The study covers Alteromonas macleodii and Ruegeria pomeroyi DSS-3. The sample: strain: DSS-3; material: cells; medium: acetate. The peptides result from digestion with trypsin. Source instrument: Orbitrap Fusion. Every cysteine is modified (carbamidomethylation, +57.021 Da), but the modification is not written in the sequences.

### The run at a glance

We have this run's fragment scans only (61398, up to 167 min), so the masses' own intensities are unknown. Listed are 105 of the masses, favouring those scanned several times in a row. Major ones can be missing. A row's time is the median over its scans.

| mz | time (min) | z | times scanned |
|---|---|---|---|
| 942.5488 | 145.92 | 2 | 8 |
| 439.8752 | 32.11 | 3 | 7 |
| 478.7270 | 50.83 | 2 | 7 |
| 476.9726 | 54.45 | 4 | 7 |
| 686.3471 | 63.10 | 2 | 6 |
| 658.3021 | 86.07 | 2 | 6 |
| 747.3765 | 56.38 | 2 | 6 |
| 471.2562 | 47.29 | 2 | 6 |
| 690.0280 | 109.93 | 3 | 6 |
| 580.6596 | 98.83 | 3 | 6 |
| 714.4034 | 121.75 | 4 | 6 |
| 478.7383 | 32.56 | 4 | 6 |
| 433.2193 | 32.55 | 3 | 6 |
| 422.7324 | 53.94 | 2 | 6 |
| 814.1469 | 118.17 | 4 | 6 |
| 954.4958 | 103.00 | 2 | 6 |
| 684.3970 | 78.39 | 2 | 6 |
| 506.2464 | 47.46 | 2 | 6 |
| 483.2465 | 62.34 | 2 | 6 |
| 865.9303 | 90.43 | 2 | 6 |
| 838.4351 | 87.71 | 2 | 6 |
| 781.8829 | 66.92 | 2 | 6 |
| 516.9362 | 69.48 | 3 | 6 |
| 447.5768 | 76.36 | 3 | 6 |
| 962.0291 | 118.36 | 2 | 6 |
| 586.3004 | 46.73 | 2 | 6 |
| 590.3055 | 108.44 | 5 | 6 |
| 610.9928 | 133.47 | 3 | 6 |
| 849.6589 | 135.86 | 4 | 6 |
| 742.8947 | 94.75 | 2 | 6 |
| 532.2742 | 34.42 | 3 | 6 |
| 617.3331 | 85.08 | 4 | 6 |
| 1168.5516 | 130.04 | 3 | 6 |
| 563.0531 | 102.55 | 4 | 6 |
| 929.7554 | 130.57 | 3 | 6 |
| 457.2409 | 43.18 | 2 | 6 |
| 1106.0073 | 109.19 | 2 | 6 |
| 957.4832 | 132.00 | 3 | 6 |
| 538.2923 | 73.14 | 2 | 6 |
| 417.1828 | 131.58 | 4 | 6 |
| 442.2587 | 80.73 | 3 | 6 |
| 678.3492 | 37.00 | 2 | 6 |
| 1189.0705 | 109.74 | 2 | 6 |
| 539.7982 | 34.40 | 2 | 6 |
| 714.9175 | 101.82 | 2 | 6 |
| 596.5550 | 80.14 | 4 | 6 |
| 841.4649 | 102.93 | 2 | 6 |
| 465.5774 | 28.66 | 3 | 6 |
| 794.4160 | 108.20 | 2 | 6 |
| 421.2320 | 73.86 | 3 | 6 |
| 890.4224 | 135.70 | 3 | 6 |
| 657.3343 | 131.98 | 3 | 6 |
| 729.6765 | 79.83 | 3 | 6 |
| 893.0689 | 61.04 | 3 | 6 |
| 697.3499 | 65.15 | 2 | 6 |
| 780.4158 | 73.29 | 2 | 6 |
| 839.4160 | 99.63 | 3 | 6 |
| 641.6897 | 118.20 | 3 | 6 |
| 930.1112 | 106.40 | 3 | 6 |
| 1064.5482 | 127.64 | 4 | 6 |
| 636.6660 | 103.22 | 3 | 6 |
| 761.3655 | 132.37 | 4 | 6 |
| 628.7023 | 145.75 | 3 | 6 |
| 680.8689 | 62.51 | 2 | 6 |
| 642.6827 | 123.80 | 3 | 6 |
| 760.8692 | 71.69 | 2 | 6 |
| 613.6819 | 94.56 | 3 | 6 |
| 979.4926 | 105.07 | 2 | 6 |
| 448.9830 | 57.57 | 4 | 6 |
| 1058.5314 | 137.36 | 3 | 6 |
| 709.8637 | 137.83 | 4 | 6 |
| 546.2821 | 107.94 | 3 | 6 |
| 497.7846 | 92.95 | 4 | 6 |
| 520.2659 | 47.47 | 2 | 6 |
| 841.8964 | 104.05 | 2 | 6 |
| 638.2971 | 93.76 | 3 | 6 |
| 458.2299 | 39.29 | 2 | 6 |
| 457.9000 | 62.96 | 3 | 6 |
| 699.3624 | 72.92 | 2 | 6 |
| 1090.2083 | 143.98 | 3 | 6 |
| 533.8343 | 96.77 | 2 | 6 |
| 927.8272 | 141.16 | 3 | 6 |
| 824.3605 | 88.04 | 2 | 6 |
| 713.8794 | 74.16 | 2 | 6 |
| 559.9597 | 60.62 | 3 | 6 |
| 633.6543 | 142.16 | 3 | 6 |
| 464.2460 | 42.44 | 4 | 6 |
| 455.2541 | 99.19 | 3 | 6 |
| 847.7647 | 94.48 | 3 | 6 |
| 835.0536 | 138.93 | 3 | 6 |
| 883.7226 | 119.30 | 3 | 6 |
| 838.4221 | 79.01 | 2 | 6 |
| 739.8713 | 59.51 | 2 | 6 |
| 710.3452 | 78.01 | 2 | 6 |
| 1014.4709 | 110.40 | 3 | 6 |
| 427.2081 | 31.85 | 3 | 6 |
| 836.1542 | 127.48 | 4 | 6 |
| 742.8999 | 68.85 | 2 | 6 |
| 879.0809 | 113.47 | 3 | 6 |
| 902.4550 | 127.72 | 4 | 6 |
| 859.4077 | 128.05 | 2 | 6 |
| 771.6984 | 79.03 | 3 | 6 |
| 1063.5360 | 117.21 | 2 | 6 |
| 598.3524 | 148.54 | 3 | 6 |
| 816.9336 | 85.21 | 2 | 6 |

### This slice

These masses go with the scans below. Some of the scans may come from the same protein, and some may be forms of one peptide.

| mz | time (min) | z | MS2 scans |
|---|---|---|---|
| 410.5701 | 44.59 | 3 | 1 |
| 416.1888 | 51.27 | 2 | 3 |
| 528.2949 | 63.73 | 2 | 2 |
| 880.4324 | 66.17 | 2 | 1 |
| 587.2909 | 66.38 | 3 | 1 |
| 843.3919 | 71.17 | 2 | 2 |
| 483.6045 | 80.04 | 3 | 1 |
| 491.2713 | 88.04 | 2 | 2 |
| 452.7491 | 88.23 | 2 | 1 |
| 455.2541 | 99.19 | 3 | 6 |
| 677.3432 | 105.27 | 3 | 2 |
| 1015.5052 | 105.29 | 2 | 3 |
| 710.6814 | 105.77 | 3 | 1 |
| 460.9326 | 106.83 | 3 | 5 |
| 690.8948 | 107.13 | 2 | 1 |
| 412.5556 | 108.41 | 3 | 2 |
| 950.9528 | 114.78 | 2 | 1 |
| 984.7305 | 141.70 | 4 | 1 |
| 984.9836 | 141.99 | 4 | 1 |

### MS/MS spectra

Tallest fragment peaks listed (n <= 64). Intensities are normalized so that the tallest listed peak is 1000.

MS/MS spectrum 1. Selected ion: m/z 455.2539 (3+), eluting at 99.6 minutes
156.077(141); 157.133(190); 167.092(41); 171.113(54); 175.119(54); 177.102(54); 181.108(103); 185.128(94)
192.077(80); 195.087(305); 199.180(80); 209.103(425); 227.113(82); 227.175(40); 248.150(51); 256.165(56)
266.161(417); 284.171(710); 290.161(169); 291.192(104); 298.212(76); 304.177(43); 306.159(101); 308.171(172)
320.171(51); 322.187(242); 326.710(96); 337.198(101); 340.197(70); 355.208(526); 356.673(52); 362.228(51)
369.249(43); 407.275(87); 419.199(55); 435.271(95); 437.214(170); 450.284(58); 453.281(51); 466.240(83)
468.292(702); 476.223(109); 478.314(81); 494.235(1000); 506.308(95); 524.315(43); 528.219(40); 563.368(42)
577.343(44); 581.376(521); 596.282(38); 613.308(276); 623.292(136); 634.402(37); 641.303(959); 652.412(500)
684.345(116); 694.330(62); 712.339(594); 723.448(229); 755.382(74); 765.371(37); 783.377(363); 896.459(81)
Fragment annotation: 284.17 y2 +HK, 355.21 y3 +A, 468.29 y4 +L, 581.38 y5 +L, 291.19 y5^2+, 652.41 y6 +A, 326.71 y6^2+, 723.45 y7 +A, 362.23 y7^2+, 195.09 b2 +HG, 308.17 b3 +L, 437.21 b4 +E, 494.24 b5 +G, 641.30 b6 +F, 712.34 b7 +A, 356.67 b7^2+, 783.38 b8 +A, 896.46 b9 +L, 266.16 y2-H2O, 337.20 y3-H2O, 450.28 y4-H2O, 290.16 b3-H2O, 419.20 b4-H2O, 476.22 b5-H2O, 623.29 b6-H2O, 694.33 b7-H2O, 765.37 b8-H2O, 167.09 a2, 466.24 a5, 613.31 a6, 684.35 a7, 755.38 a8, 157.13 internal-AL-CO, 171.11 internal-GL, 181.11 internal-AH-CO, 185.13 internal-AL, 199.18 internal-LL-CO, 209.10 internal-AH, 227.18 internal-LL, 256.17 internal-AAL, 298.21 internal-ALL, 322.19 internal-LAH, 369.25 internal-AALL, 435.27 internal-LLAH
Top candidate: HGLEGFAALLAHK - 99%

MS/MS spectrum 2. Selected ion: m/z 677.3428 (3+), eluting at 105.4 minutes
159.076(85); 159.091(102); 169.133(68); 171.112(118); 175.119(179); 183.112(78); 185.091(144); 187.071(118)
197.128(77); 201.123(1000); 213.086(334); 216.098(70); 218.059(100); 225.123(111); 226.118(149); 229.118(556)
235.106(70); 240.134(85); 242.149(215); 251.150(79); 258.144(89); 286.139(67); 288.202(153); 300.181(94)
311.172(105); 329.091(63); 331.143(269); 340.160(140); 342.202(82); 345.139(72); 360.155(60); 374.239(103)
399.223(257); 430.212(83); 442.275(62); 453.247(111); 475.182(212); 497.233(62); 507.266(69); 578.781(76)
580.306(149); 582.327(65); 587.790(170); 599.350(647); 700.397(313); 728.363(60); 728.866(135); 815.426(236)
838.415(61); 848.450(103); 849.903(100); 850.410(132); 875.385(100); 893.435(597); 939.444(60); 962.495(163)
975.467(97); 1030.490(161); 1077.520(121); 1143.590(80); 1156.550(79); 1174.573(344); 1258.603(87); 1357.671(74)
Fragment annotation: 374.24 y3 +NIK, 300.18 y5^2+ +PQ, 700.40 y6 +T, 815.43 y7 +D, 962.50 y8 +F, 1077.52 y9 +D, 1174.57 y10 +P, 587.79 y10^2+, 229.12 b2 +DI, 342.20 b3 +I, 399.22 b4 +G, 582.33 y5-NH3, 578.78 y10-H2O^2+, 201.12 a2, 159.08 internal-SA, 171.11 internal-IG, 185.09 internal-PD-CO, 187.07 internal-GE, 213.09 internal-PD, 216.10 internal-SAG, 226.12 internal-PQ, 240.13 internal-GLS-H2O, 258.14 internal-GLS, 340.16 internal-PQN, 345.14 internal-SAGE, 360.16 internal-PDF, 453.25 internal-PQNI, 475.18 internal-PDFD
Top candidate: DIIGLSAGEPDFDTPQNIK - 99%

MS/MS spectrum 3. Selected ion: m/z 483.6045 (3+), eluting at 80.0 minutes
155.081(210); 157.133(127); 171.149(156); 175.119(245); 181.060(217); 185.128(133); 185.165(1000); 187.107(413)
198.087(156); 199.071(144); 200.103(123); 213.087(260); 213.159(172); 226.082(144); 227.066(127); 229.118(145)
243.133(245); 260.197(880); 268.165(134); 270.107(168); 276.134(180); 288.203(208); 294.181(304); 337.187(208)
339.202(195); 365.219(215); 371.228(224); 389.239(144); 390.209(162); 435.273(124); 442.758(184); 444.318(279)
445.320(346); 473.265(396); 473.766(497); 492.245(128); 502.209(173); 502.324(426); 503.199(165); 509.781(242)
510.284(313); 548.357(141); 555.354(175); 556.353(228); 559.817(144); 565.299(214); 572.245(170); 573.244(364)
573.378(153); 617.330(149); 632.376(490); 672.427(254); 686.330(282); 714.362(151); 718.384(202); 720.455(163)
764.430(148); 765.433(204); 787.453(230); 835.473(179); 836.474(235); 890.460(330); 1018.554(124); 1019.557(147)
Fragment annotation: 260.20 y2 +LK, 389.24 y3 +E, 502.32 y4 +I, 672.43 y6 +GI, 787.45 y7 +D, 442.76 y8^2+ +P, 565.30 b5, 371.23 y3-H2O, 365.22 a3
Top candidate: TKYTAPDGIIELK - 99%

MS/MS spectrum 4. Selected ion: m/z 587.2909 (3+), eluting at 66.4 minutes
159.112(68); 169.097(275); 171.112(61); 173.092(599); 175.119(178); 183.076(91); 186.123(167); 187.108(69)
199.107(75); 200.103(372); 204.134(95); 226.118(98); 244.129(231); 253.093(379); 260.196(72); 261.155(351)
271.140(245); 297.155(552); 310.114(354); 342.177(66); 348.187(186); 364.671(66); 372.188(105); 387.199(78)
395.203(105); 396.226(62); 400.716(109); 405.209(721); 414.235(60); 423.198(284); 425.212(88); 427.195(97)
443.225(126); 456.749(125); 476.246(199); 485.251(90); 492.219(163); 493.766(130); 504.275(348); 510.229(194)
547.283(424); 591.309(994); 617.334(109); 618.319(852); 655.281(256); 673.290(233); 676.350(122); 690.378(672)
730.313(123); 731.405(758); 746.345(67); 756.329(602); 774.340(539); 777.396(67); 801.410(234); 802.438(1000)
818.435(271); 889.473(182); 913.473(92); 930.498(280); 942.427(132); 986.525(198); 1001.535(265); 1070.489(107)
Fragment annotation: 204.13 y2 +GK, 261.16 y3 +G, 348.19 y4 +S, 405.21 y5 +G, 504.28 y6 +V, 591.31 y7 +S, 690.38 y8 +V, 818.44 y9 +Q, 889.47 y10 +A, 986.53 y11 +P, 493.77 y11^2+, 253.09 b2 +DH, 310.11 b3 +G, 423.20 b4 +L, 510.23 b5 +S, 673.29 b6 +Y, 774.34 b7 +T, 942.43 b9 +PA, 1070.49 b10 +Q, 186.12 y2-H2O, 187.11 y2-NH3, 244.13 y3-NH3, 387.20 y5-H2O, 801.41 y9-NH3, 400.72 y9-H2O^2+, 485.25 y11-NH3^2+, 492.22 b5-H2O, 655.28 b6-H2O, 756.33 b7-H2O, 427.20 b8-H2O^2+, 395.20 a4, 746.35 a7, 169.10 internal-PA, 171.11 internal-GL, 199.11 internal-TP, 200.10 internal-AQ, 297.16 internal-PAQ, 396.23 internal-PAQV, 414.24 internal-QVSV
Top candidate: DHGLSYTPAQVSVGSGGK - 99%

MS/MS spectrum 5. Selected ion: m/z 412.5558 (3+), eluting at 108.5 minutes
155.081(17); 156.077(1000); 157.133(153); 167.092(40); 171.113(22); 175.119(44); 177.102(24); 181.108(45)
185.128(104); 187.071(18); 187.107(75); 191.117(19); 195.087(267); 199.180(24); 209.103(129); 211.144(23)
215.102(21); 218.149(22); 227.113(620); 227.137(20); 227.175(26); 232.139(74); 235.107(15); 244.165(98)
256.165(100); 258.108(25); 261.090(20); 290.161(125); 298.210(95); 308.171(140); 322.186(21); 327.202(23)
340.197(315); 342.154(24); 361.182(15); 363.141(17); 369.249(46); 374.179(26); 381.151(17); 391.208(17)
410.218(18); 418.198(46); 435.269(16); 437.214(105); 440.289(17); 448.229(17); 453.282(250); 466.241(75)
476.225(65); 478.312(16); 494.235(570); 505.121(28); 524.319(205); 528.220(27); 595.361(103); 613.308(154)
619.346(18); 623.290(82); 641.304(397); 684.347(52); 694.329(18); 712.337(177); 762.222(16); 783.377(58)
Compared with scan 1, the neutral mass is about 128.09 Da lighter. Recurring here: that scan's b2, b3, b4, b5, b6, b7 and b8. Moved by the same mass: scan 1's y2 to 156.08 (y1 here), y3 to 227.11 (y2 here), y4 to 340.20 (y3 here), y5 to 453.28 (y4 here), y6 to 524.32 (y5 here).
Fragment annotation: 156.08 y1 +H, 227.11 y2 +A, 340.20 y3 +L, 453.28 y4 +L, 524.32 y5 +A, 595.36 y6 +A, 195.09 b2 +HG, 308.17 b3 +L, 437.21 b4 +E, 494.24 b5 +G, 641.30 b6 +F, 712.34 b7 +A, 783.38 b8 +A, 209.10 y2-H2O, 322.19 y3-H2O, 435.27 y4-H2O, 290.16 b3-H2O, 476.23 b5-H2O, 623.29 b6-H2O, 694.33 b7-H2O, 167.09 a2, 466.24 a5, 613.31 a6, 684.35 a7, 157.13 internal-AL-CO, 171.11 internal-GL, 185.13 internal-AL, 187.07 internal-EG, 199.18 internal-LL-CO, 227.18 internal-LL, 256.17 internal-AAL, 298.21 internal-ALL, 369.25 internal-AALL
Top candidate: HGLEGFAALLAH - 99%

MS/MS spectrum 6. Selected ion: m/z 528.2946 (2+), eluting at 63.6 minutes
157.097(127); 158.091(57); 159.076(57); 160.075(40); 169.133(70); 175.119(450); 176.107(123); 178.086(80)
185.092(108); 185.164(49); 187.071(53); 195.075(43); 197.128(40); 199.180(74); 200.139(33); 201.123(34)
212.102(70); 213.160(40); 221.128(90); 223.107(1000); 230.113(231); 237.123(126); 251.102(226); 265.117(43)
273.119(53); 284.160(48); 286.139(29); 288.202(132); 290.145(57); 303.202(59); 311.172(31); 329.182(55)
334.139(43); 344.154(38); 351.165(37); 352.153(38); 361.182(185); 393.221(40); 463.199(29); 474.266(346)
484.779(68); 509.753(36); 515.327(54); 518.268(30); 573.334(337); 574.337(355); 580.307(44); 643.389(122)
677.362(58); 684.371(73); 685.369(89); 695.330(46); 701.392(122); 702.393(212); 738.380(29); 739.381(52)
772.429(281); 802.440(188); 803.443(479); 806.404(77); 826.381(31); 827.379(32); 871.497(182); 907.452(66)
Fragment annotation: 175.12 y1 +R, 288.20 y2 +L, 515.33 y4 +NI, 643.39 y5 +Q, 772.43 y6 +E, 871.50 y7 +V, 484.78 y8^2+ +P, 185.09 b2 +SP, 284.16 b3 +V, 158.09 y1-NH3, 157.10 a2
Top candidate: SPVEQNILR - 99%

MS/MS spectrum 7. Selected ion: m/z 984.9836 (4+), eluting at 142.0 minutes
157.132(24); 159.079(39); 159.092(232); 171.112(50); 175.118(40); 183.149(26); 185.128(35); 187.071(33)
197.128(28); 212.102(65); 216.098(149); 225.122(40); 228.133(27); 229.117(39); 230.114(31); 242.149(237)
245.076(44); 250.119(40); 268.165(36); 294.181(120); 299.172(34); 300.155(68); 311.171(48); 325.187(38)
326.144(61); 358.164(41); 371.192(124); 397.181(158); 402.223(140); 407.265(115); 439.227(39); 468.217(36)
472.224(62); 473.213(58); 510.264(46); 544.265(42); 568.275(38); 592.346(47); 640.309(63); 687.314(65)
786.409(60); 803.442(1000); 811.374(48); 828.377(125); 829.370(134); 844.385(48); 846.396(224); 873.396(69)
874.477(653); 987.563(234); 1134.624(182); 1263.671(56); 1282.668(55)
Fragment annotation: 294.18 y2 +FK, 407.27 y3 +L, 592.35 y5 +NA, 803.44 y7 +PN, 402.22 y7^2+, 874.48 y8 +A, 987.56 y9 +L, 1134.62 y10 +F, 1263.67 y11 +E, 242.15 b2 +IQ, 544.27 b5 +SQS, 846.40 b8 +TSN, 786.41 y7-NH3, 225.12 b2-NH3, 311.17 b3-H2O, 439.23 b4-H2O, 828.38 b8-H2O, 829.37 b8-NH3, 157.13 internal-AL-CO, 171.11 internal-AV, 185.13 internal-AL, 212.10 internal-NP, 216.10 internal-QS, 229.12 internal-VE, 230.11 internal-TQ, 299.17 internal-NAL, 300.16 internal-AVE, 326.14 internal-PNN, 371.19 internal-AAVE, 397.18 internal-APNN, 472.22 internal-PCTI, 473.21 internal-SQWA, 510.26 internal-PNNAL, 687.31 internal-PCTISQ, 159.09 imm(W)
Top candidate: IQSQSTSNPCTISQWAAVEALN(+0.98)GTQEFLAPNNALFK - 55%; or IQSQSTSNPCTISQWAAVEALNGTQEFLAPNNALFK with an M+1 precursor - 30%; or anything else - 15%
Deamidation and a 13C precursor both add about 1 Da.

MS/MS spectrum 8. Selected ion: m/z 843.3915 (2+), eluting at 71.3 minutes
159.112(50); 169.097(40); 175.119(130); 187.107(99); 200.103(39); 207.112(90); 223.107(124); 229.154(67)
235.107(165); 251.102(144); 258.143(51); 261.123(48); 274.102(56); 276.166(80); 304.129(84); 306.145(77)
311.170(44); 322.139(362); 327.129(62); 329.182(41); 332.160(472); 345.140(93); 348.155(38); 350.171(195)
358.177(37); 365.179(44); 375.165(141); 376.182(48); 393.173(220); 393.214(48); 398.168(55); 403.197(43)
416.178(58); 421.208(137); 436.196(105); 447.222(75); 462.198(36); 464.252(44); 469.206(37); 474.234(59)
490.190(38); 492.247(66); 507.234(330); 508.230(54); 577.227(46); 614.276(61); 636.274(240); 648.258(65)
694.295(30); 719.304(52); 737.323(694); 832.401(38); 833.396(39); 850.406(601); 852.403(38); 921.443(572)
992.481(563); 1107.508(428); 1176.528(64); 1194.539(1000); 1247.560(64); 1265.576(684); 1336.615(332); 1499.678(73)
Fragment annotation: 175.12 y1 +R, 276.17 y2 +T, 436.20 y3 +C, 507.23 y4 +A, 636.27 y5 +E, 737.32 y6 +T, 850.41 y7 +L, 921.44 y8 +A, 992.48 y9 +A, 1107.51 y10 +D, 1194.54 y11 +S, 1265.58 y12 +A, 1336.62 y13 +A, 1499.68 y14 +Y, 187.11 b2 +VS, 350.17 b3 +Y, 421.21 b4 +A, 492.25 b5 +A, 832.40 y7-H2O, 1176.53 y11-H2O, 1247.56 y12-H2O, 169.10 b2-H2O, 332.16 b3-H2O, 403.20 b4-H2O, 474.23 b5-H2O, 159.11 a2, 393.21 a4, 464.25 a5, 207.11 internal-YA-CO, 223.11 internal-SY-CO, 235.11 internal-YA, 251.10 internal-SY, 274.10 internal-ASD, 304.13 internal-SYA-H2O, 306.15 internal-YAA, 322.14 internal-SYA, 345.14 internal-AASD
Top candidate: VSYAASDAALTEACTR - 99%

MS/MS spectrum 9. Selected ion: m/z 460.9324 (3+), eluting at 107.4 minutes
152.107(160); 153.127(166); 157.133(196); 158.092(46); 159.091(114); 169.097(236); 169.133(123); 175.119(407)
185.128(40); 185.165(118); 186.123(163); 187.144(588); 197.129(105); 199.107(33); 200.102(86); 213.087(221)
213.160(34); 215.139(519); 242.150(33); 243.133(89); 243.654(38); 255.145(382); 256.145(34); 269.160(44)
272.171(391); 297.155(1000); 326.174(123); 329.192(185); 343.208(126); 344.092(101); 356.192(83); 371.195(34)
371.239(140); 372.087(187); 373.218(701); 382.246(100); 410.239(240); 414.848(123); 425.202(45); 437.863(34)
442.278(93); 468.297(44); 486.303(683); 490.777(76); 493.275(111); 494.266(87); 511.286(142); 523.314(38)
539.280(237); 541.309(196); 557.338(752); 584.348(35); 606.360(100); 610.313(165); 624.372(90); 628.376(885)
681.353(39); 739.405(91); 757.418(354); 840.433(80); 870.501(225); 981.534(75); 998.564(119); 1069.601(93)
Fragment annotation: 175.12 y1 +R, 272.17 y2 +P, 373.22 y3 +T, 486.30 y4 +I, 243.65 y4^2+, 557.34 y5 +A, 628.38 y6 +A, 757.42 y7 +E, 870.50 y8 +L, 998.56 y9 +Q, 1069.60 y10 +A, 215.14 b2 +LT, 511.29 b5 +PAQ, 624.37 b6 +L, 158.09 y1-NH3, 255.15 y2-NH3, 356.19 y3-NH3, 468.30 y4-H2O, 739.41 y7-H2O, 981.53 y9-NH3, 490.78 y9-H2O^2+, 197.13 b2-H2O, 493.28 b5-H2O, 606.36 b6-H2O, 187.14 a2, 157.13 internal-AI-CO, 169.10 internal-PA, 185.13 internal-AI, 199.11 internal-TP, 200.10 internal-AQ, 242.15 internal-QL, 243.13 internal-LE, 297.16 internal-PAQ, 371.20 internal-QLE, 410.24 internal-PAQL, 539.28 internal-PAQLE
Top candidate: LTPAQLEAAITPR - 99%

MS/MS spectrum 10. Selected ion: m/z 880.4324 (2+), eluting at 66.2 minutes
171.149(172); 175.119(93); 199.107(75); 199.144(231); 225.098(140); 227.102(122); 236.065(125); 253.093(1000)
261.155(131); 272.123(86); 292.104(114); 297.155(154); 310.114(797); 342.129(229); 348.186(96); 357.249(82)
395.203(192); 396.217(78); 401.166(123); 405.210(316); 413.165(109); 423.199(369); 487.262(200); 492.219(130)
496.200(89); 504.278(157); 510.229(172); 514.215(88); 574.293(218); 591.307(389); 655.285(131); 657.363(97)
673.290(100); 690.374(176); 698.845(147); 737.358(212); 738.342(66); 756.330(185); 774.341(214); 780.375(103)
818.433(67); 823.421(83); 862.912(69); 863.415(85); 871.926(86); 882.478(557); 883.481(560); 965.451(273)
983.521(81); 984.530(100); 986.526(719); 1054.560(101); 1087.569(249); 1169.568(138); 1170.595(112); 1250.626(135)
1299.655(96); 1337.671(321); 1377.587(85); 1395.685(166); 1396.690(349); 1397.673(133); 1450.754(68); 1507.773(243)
The same neutral mass as scan 4, at another charge and at about the same time. Shared peaks include scan 4's y3, y4, y5, y6, y7, y8, y9 and y11.
Fragment annotation: 261.16 y3 +GGK, 348.19 y4 +S, 405.21 y5 +G, 504.28 y6 +V, 591.31 y7 +S, 690.37 y8 +V, 818.43 y9 +Q, 986.53 y11 +PA, 1087.57 y12 +T, 1250.63 y13 +Y, 1337.67 y14 +S, 1450.75 y15 +L, 1507.77 y16 +G, 253.09 b2 +DH, 310.11 b3 +G, 423.20 b4 +L, 510.23 b5 +S, 673.29 b6 +Y, 774.34 b7 +T, 1169.57 b11, 292.10 b3-H2O, 492.22 b5-H2O, 655.29 b6-H2O, 756.33 b7-H2O, 225.10 a2, 395.20 a4, 871.93 precursor-NH3^2+, 199.11 internal-TP, 297.16 internal-PAQ
Top candidate: DHGLSYTPAQVSVGSGGK - 99%
Apparently also in the isolation window: VVYPEDATPQGPVQTR/2 at m/z 878.94, with 175.12 y1, 199.14 b2, 657.36 y6, 882.48 y8, 983.52 y9, 1054.56 y10, 1395.69 y13

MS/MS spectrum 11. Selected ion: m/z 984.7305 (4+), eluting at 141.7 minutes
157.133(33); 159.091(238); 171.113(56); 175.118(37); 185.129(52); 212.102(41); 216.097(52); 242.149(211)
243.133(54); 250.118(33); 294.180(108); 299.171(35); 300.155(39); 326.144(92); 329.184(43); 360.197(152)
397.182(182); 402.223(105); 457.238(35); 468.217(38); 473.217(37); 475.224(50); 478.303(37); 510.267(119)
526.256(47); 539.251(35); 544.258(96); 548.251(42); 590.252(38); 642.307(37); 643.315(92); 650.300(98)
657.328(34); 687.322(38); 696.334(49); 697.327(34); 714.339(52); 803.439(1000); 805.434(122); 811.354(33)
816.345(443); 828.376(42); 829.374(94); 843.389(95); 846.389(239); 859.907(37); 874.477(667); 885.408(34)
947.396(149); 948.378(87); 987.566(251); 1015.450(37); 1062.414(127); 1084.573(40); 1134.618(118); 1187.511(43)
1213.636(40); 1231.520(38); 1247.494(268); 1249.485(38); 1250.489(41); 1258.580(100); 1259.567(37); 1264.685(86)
Fragment annotation: 294.18 y2 +FK, 478.30 y4 +AL, 803.44 y7 +PNN, 402.22 y7^2+, 874.48 y8 +A, 987.57 y9 +L, 1134.62 y10 +F, 242.15 b2 +IQ, 329.18 b3 +S, 457.24 b4 +Q, 846.39 b8, 526.26 b5-H2O, 714.34 b7-H2O, 828.38 b8-H2O, 829.37 b8-NH3, 1187.51 b11-NH3, 157.13 internal-AL-CO, 171.11 internal-AV, 185.13 internal-AL, 212.10 internal-NP, 216.10 internal-QS, 299.17 internal-ALN, 300.16 internal-AVE, 326.14 internal-PNN, 397.18 internal-APNN, 510.27 internal-PNNAL, 159.09 imm(W)
Top candidate: IQSQSTSNPCTISQWAAVEALNGTQEFLAPNNALFK - 90%

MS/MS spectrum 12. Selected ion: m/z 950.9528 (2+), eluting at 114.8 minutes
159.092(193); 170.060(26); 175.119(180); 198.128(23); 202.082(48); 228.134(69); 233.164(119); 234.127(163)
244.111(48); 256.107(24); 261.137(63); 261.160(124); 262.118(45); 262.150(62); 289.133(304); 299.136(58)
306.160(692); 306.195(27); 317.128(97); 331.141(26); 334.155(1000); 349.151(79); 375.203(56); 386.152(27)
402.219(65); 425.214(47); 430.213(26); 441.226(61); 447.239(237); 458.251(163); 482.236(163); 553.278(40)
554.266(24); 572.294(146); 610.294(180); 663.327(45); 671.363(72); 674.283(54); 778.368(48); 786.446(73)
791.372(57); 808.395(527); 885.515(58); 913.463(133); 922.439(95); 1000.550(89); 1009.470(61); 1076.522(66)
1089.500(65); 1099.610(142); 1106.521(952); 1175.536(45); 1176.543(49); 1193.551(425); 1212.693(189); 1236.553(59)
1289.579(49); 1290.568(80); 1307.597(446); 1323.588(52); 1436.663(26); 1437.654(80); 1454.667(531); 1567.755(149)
Fragment annotation: 175.12 y1 +R, 262.15 y2 +S, 425.21 y3 +Y, 482.24 y4 +G, 553.28 y5 +A, 610.29 y6 +G, 808.40 y8 +PT, 922.44 y9 +N, 1009.47 y10 +S, 1106.52 y11 +P, 1193.55 y12 +S, 1307.60 y13 +N, 1454.67 y14 +F, 1567.76 y15 +I, 334.16 b2 +WF, 447.24 b3 +I, 791.37 y8-NH3, 1089.50 y11-NH3, 1175.54 y12-H2O, 1289.58 y13-H2O, 1290.57 y13-NH3, 1436.66 y14-H2O, 306.16 a2, 202.08 internal-NS, 233.16 internal-FI-CO, 261.16 internal-FI, 262.12 internal-FN, 299.14 internal-NSP, 331.14 internal-FNS-H2O, 349.15 internal-FNS, 375.20 internal-IFN, 159.09 imm(W), 1176.54 y12-H2O isotope
Top candidate: WFIFNSPSNPTGAGYSR - 99%
Apparently also in the isolation window: LNMDEFAMGSSNETSCYGNAVNPWR/3 at m/z 950.73, with 228.13 b2, 458.25 y3, 572.29 y4, 671.36 y5, 913.46 y8, 1076.52 y9, 1236.55 y10, 1323.59 y11

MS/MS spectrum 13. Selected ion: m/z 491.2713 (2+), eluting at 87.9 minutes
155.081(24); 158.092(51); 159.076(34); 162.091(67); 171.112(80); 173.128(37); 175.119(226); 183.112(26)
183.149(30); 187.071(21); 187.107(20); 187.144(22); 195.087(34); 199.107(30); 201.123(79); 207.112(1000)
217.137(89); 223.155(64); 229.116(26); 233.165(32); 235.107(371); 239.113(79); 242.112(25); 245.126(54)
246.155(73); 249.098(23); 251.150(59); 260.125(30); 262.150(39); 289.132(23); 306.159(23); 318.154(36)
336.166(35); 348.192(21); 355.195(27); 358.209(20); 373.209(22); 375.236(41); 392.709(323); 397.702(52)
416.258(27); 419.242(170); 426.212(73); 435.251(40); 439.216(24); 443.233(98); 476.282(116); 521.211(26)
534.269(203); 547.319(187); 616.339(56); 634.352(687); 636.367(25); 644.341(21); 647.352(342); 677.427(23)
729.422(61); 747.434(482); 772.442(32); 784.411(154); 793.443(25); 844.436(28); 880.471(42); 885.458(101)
Fragment annotation: 175.12 y1 +R, 262.15 y2 +S, 375.24 y3 +L, 476.28 y4 +T, 547.32 y5 +A, 634.35 y6 +S, 747.43 y7 +L, 235.11 b2 +SF, 348.19 b3 +L, 158.09 y1-NH3, 245.13 y2-NH3, 358.21 y3-NH3, 616.34 y6-H2O, 729.42 y7-H2O, 207.11 a2, 159.08 internal-SA, 173.13 internal-LS-CO, 183.11 internal-LS-H2O, 201.12 internal-LS, 242.11 internal-SAT-H2O, 260.13 internal-SAT, 373.21 internal-LSAT
Top candidate: SFLSATLSR - 99%

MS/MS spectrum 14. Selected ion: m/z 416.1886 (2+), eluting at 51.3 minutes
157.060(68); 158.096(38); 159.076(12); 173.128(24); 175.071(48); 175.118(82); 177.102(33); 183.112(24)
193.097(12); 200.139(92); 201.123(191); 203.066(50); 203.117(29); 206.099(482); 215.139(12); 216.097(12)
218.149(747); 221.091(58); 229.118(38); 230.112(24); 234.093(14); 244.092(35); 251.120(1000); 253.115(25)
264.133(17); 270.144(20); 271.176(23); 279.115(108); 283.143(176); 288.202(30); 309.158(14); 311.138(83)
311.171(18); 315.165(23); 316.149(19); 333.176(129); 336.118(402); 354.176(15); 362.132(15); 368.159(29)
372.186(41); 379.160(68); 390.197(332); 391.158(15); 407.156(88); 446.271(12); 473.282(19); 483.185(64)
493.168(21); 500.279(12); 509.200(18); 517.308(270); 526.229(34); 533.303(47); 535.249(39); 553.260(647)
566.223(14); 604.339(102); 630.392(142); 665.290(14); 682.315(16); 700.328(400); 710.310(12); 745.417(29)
Fragment annotation: 218.15 y2 +AK, 333.18 y3 +D, 390.20 y4 +G, 553.26 y5 +Y, 700.33 y6 +F, 279.12 b2 +MF, 200.14 y2-H2O, 201.12 y2-NH3, 315.17 y3-H2O, 316.15 y3-NH3, 372.19 y4-H2O, 535.25 y5-H2O, 682.32 y6-H2O, 251.12 a2, 193.10 internal-YG-CO, 221.09 internal-YG, 244.09 internal-GDA, 283.14 internal-FY-CO, 311.14 internal-FY, 336.12 internal-YGD, 368.16 internal-FYG, 407.16 internal-YGDA, 483.19 internal-FYGD
Top candidate: MFYGDAK - 99%

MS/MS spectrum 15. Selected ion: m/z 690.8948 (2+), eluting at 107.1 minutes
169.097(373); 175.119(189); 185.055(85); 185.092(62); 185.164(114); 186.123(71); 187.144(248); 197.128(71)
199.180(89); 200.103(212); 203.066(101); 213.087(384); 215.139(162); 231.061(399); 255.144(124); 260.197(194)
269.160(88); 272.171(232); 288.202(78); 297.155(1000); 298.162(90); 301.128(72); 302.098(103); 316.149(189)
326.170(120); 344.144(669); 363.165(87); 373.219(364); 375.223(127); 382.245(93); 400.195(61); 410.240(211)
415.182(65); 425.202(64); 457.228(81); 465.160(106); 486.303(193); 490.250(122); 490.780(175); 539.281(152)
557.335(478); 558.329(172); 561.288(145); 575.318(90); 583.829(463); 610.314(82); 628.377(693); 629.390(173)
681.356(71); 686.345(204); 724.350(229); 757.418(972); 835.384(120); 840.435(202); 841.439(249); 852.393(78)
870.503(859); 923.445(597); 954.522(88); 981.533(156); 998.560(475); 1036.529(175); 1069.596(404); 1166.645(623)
Same neutral mass as scan 9, in a different charge state and at about the same time. Shared peaks include that scan's y3, y4, y5, y6, y7, y8, y9 and y10.
Fragment annotation: 175.12 y1 +R, 272.17 y2 +P, 373.22 y3 +T, 486.30 y4 +I, 557.34 y5 +A, 628.38 y6 +A, 757.42 y7 +E, 870.50 y8 +L, 998.56 y9 +Q, 1069.60 y10 +A, 1166.65 y11 +P, 583.83 y11^2+, 215.14 b2 +LT, 255.14 y2-NH3, 981.53 y9-NH3, 490.78 y9-H2O^2+, 575.32 y11-NH3^2+, 197.13 b2-H2O, 187.14 a2, 169.10 internal-PA, 200.10 internal-AQ, 297.16 internal-PAQ, 410.24 internal-PAQL, 539.28 internal-PAQLE, 610.31 internal-PAQLEA
Top candidate: LTPAQLEAAITPR - 99%
Apparently also in the isolation window: DDLIAQYADDLK/2 at m/z 690.34, with 231.06 b2, 260.20 y2, 344.14 b3, 375.22 y3, 457.23 b4, 490.25 y4, 561.29 y5, 724.35 y6, 923.45 y8, 1036.53 y9

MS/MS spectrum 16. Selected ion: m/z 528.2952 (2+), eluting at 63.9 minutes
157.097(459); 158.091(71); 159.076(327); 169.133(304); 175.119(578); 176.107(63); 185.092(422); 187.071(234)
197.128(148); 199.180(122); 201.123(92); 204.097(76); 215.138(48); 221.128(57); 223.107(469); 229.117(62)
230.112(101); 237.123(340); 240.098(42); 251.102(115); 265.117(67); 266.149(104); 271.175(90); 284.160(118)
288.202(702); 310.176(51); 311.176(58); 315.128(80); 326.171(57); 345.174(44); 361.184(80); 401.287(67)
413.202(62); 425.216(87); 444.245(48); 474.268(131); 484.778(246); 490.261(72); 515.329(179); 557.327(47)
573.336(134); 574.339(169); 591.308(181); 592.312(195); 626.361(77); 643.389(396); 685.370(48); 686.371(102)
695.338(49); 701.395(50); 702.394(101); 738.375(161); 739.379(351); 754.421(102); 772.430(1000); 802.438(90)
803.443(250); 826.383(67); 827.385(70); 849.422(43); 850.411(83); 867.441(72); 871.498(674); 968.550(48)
The same precursor as scan 6 and at about the same time. The peaks in common include scan 6's b3, y1, y2, y4, y5, y6, y7 and y8^2+.
Fragment annotation: 175.12 y1 +R, 288.20 y2 +L, 401.29 y3 +I, 515.33 y4 +N, 643.39 y5 +Q, 772.43 y6 +E, 871.50 y7 +V, 968.55 y8 +P, 484.78 y8^2+, 185.09 b2 +SP, 284.16 b3 +V, 413.20 b4 +E, 158.09 y1-NH3, 271.18 y2-NH3, 626.36 y5-NH3, 754.42 y6-H2O, 266.15 b3-H2O, 157.10 a2, 169.13 internal-PV-CO, 197.13 internal-PV, 201.12 internal-VE-CO, 229.12 internal-VE, 326.17 internal-PVE
Top candidate: SPVEQNILR - 99%

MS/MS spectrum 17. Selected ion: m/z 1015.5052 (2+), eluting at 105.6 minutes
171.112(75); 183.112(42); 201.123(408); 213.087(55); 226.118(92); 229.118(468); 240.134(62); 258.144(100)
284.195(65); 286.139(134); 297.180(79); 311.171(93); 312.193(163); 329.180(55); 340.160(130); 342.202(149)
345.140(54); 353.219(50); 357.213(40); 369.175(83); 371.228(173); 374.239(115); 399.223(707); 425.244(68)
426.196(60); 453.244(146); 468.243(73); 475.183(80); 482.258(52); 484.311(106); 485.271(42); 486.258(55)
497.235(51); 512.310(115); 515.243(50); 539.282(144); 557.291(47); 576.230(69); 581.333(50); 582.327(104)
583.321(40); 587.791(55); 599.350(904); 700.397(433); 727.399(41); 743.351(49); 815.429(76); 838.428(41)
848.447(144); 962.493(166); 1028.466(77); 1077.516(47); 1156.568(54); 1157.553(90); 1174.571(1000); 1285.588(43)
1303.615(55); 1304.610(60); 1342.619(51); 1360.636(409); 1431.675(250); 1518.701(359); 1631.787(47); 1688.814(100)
Same neutral mass as scan 2, at another charge and at about the same time. Shared peaks include scan 2's b4, y3, y6, y7, y8, y9, y10 and y10^2+.
Fragment annotation: 374.24 y3 +NIK, 700.40 y6 +TPQ, 815.43 y7 +D, 962.49 y8 +F, 1077.52 y9 +D, 1174.57 y10 +P, 587.79 y10^2+, 1303.62 y11 +E, 1360.64 y12 +G, 1518.70 y14 +SA, 1631.79 y15 +L, 1688.81 y16 +G, 229.12 b2 +DI, 342.20 b3 +I, 399.22 b4 +G, 512.31 b5 +L, 727.40 b8 +SAG, 357.21 y3-NH3, 485.27 y4-NH3, 582.33 y5-NH3, 1156.57 y10-H2O, 1157.55 y10-NH3, 1342.62 y12-H2O, 581.33 b6-H2O, 838.43 b9-H2O, 201.12 a2, 371.23 a4, 484.31 a5, 171.11 internal-IG, 213.09 internal-PD, 226.12 internal-PQ, 240.13 internal-GLS-H2O, 258.14 internal-GLS, 284.20 internal-IIG, 329.18 internal-GLSA, 340.16 internal-PQN, 345.14 internal-SAGE, 453.24 internal-PQNI, 475.18 internal-PDFD, 576.23 internal-PDFDT, 1304.61 y11 isotope
Top candidate: DIIGLSAGEPDFDTPQNIK - 99%

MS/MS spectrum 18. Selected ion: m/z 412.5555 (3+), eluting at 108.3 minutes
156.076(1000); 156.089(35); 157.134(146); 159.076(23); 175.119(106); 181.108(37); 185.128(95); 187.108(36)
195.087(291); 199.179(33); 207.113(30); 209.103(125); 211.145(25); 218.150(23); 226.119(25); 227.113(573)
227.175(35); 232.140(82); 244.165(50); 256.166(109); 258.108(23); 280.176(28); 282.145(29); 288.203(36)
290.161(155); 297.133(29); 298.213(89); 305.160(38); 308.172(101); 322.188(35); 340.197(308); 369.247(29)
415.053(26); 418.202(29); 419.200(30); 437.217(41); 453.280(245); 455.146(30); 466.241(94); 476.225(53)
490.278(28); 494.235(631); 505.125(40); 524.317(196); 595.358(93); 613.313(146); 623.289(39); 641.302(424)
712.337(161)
Same precursor as scan 5 and at about the same time. Shared peaks include that scan's b6, b7, y1, y2, y3, y4, y5 and y6.
Fragment annotation: 156.08 y1 +H, 227.11 y2 +A, 340.20 y3 +L, 453.28 y4 +L, 524.32 y5 +A, 595.36 y6 +A, 195.09 b2 +HG, 308.17 b3 +L, 437.22 b4 +E, 494.24 b5 +G, 641.30 b6 +F, 712.34 b7 +A, 209.10 y2-H2O, 322.19 y3-H2O, 290.16 b3-H2O, 419.20 b4-H2O, 476.23 b5-H2O, 623.29 b6-H2O, 280.18 a3, 466.24 a5, 613.31 a6, 157.13 internal-AL-CO, 185.13 internal-AL, 199.18 internal-LL-CO, 227.18 internal-LL, 256.17 internal-AAL, 298.21 internal-ALL, 369.25 internal-AALL
Top candidate: HGLEGFAALLAH - 99%

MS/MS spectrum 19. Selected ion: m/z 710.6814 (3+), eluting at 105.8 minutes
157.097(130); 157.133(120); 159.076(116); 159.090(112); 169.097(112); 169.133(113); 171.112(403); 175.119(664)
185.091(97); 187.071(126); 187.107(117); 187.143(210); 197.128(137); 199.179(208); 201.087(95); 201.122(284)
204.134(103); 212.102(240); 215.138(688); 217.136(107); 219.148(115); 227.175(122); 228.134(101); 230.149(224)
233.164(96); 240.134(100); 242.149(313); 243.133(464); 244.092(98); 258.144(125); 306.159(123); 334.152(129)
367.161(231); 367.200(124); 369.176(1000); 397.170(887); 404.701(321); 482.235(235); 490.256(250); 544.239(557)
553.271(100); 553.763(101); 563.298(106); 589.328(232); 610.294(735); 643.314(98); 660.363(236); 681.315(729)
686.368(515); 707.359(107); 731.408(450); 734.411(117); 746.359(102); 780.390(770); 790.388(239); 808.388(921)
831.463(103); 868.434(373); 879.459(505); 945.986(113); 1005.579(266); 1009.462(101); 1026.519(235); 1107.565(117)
Against scan 12, the neutral mass is about 229.13 Da heavier. Recurring here: scan 12's y1, y4, y5, y6, y8 and y10. Moved by the same mass: scan 12's b2 to 563.30 (b4 here).
Fragment annotation: 175.12 y1 +R, 482.24 y4 +GYS, 553.27 y5 +A, 610.29 y6 +G, 808.39 y8 +PT, 404.70 y8^2+, 1009.46 y10 +SN, 553.76 y11^2+ +P, 230.15 b2 +TK, 563.30 b4 +WF, 790.39 y8-H2O, 780.39 b14-H2O^2+, 159.09 imm(W)
Top candidate: TKWFIFNSPSNPTGAGYSR - 99%

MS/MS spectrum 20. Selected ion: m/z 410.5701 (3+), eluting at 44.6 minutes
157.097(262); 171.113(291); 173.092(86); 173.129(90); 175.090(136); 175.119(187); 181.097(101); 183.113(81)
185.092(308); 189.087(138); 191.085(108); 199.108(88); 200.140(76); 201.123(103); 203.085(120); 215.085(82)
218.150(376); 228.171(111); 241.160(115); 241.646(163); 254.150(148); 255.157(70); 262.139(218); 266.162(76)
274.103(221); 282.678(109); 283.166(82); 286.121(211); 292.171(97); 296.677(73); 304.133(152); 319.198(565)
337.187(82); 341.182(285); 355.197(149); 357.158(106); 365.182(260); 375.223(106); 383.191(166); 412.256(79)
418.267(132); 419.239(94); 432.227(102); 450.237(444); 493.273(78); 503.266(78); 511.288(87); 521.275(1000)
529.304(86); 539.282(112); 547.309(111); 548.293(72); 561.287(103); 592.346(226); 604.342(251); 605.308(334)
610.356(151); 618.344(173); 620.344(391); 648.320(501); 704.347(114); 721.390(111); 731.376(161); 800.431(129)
Fragment annotation: 218.15 y2 +AK, 319.20 y3 +T, 450.24 y4 +M, 521.28 y5 +A, 620.34 y6 +V, 721.39 y7 +T, 228.17 b2 +VK, 412.26 b4 +PS, 255.16 b5^2+ +P, 610.36 b6 +T, 200.14 y2-H2O, 201.12 y2-NH3, 432.23 y4-H2O, 503.27 y5-H2O, 800.43 y8-H2O, 592.35 b6-H2O, 296.68 b6-H2O^2+, 286.12 internal-AMT-H2O, 304.13 internal-AMT, 383.19 internal-PSPT
Top candidate: VKPSPTVAMTAK - 99%

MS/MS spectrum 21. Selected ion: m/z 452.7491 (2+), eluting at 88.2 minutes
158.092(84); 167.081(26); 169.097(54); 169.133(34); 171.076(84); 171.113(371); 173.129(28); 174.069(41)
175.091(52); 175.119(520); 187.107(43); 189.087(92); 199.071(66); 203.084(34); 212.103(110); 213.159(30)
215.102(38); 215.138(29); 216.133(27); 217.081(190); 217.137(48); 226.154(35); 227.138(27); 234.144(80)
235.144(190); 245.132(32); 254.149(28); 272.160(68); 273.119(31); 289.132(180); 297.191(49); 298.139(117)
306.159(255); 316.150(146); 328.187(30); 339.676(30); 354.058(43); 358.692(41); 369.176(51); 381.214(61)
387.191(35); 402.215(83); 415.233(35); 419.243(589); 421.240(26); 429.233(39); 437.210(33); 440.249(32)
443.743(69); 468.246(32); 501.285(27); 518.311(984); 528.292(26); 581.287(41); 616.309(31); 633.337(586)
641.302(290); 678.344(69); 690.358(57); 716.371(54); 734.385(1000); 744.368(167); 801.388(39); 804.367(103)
Fragment annotation: 175.12 y1 +R, 306.16 y2 +M, 419.24 y3 +L, 518.31 y4 +V, 633.34 y5 +D, 734.39 y6 +T, 171.11 b2 +GL, 272.16 b3 +T, 387.19 b4 +D, 158.09 y1-NH3, 289.13 y2-NH3, 402.22 y3-NH3, 501.29 y4-NH3, 616.31 y5-NH3, 716.37 y6-H2O, 358.69 y6-H2O^2+, 415.23 y7-H2O^2+, 254.15 b3-H2O, 369.18 b4-H2O, 468.25 b5-H2O, 443.74 precursor-H2O^2+, 187.11 internal-DV-CO, 189.09 internal-TD-CO, 199.07 internal-TD-H2O, 213.16 internal-VL, 215.10 internal-DV, 215.14 internal-LT, 217.08 internal-TD, 217.14 internal-LM-CO, 245.13 internal-LM, 298.14 internal-TDV-H2O, 316.15 internal-TDV, 328.19 internal-DVL, 429.23 internal-LTDV
Top candidate: GLTDVLMR - 99%

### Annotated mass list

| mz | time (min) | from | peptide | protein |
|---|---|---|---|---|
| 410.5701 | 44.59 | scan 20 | VKPSPTVAMTAK | aspC-2 |
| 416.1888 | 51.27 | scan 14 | MFYGDAK | pntB |
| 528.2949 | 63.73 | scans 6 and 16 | SPVEQNILR | pntB |
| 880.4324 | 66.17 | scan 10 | DHGLSYTPAQVSVGSGGK | aspC-2 |
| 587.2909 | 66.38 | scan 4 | DHGLSYTPAQVSVGSGGK | aspC-2 |
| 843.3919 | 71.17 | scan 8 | VSYAASDAALTEACTR | aspC-2 |
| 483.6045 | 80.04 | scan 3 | TKYTAPDGIIELK | aspC-2 |
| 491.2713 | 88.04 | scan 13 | SFLSATLSR | aspC-2 |
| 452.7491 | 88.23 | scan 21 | GLTDVLMR | aspC-2 |
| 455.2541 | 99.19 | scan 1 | HGLEGFAALLAHK | pntB |
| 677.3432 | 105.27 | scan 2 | DIIGLSAGEPDFDTPQNIK | aspC-2 |
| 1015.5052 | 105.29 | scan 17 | DIIGLSAGEPDFDTPQNIK | aspC-2 |
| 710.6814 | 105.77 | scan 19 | TKWFIFNSPSNPTGAGYSR | aspC-2 |
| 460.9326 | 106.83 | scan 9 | LTPAQLEAAITPR | aspC-2 |
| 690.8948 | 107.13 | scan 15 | LTPAQLEAAITPR | aspC-2 |
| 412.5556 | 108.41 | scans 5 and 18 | HGLEGFAALLAH | pntB |
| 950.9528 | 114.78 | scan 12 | WFIFNSPSNPTGAGYSR | aspC-2 |
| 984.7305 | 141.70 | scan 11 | IQSQSTSNPCTISQWAAVEALNGTQEFLAPNNALFK | aspC-2 |
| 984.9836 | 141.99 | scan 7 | IQSQSTSNPCTISQWAAVEALN(+0.98)GTQEFLAPNNALFK (uncertain) | aspC-2 |

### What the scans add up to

- Scans 1, 5, 6, 14, 16 and 18: 4 peptides of NAD(P) transhydrogenase subunit beta (pntB, Q5LPM9). These scans cover residues 121-142 and 460-466 of its 477 residues.
- Scans 2, 3, 4, 7, 8, 9, 10, 11, 12, 13, 15, 17, 19, 20 and 21: 11 peptides of Aminotransferase (aspC-2, Q5LTZ6). These scans cover residues 2-22, 32-50, 62-74, 84-101, 152-183, 188-195, 264-299 and 376-391 of its 400 residues.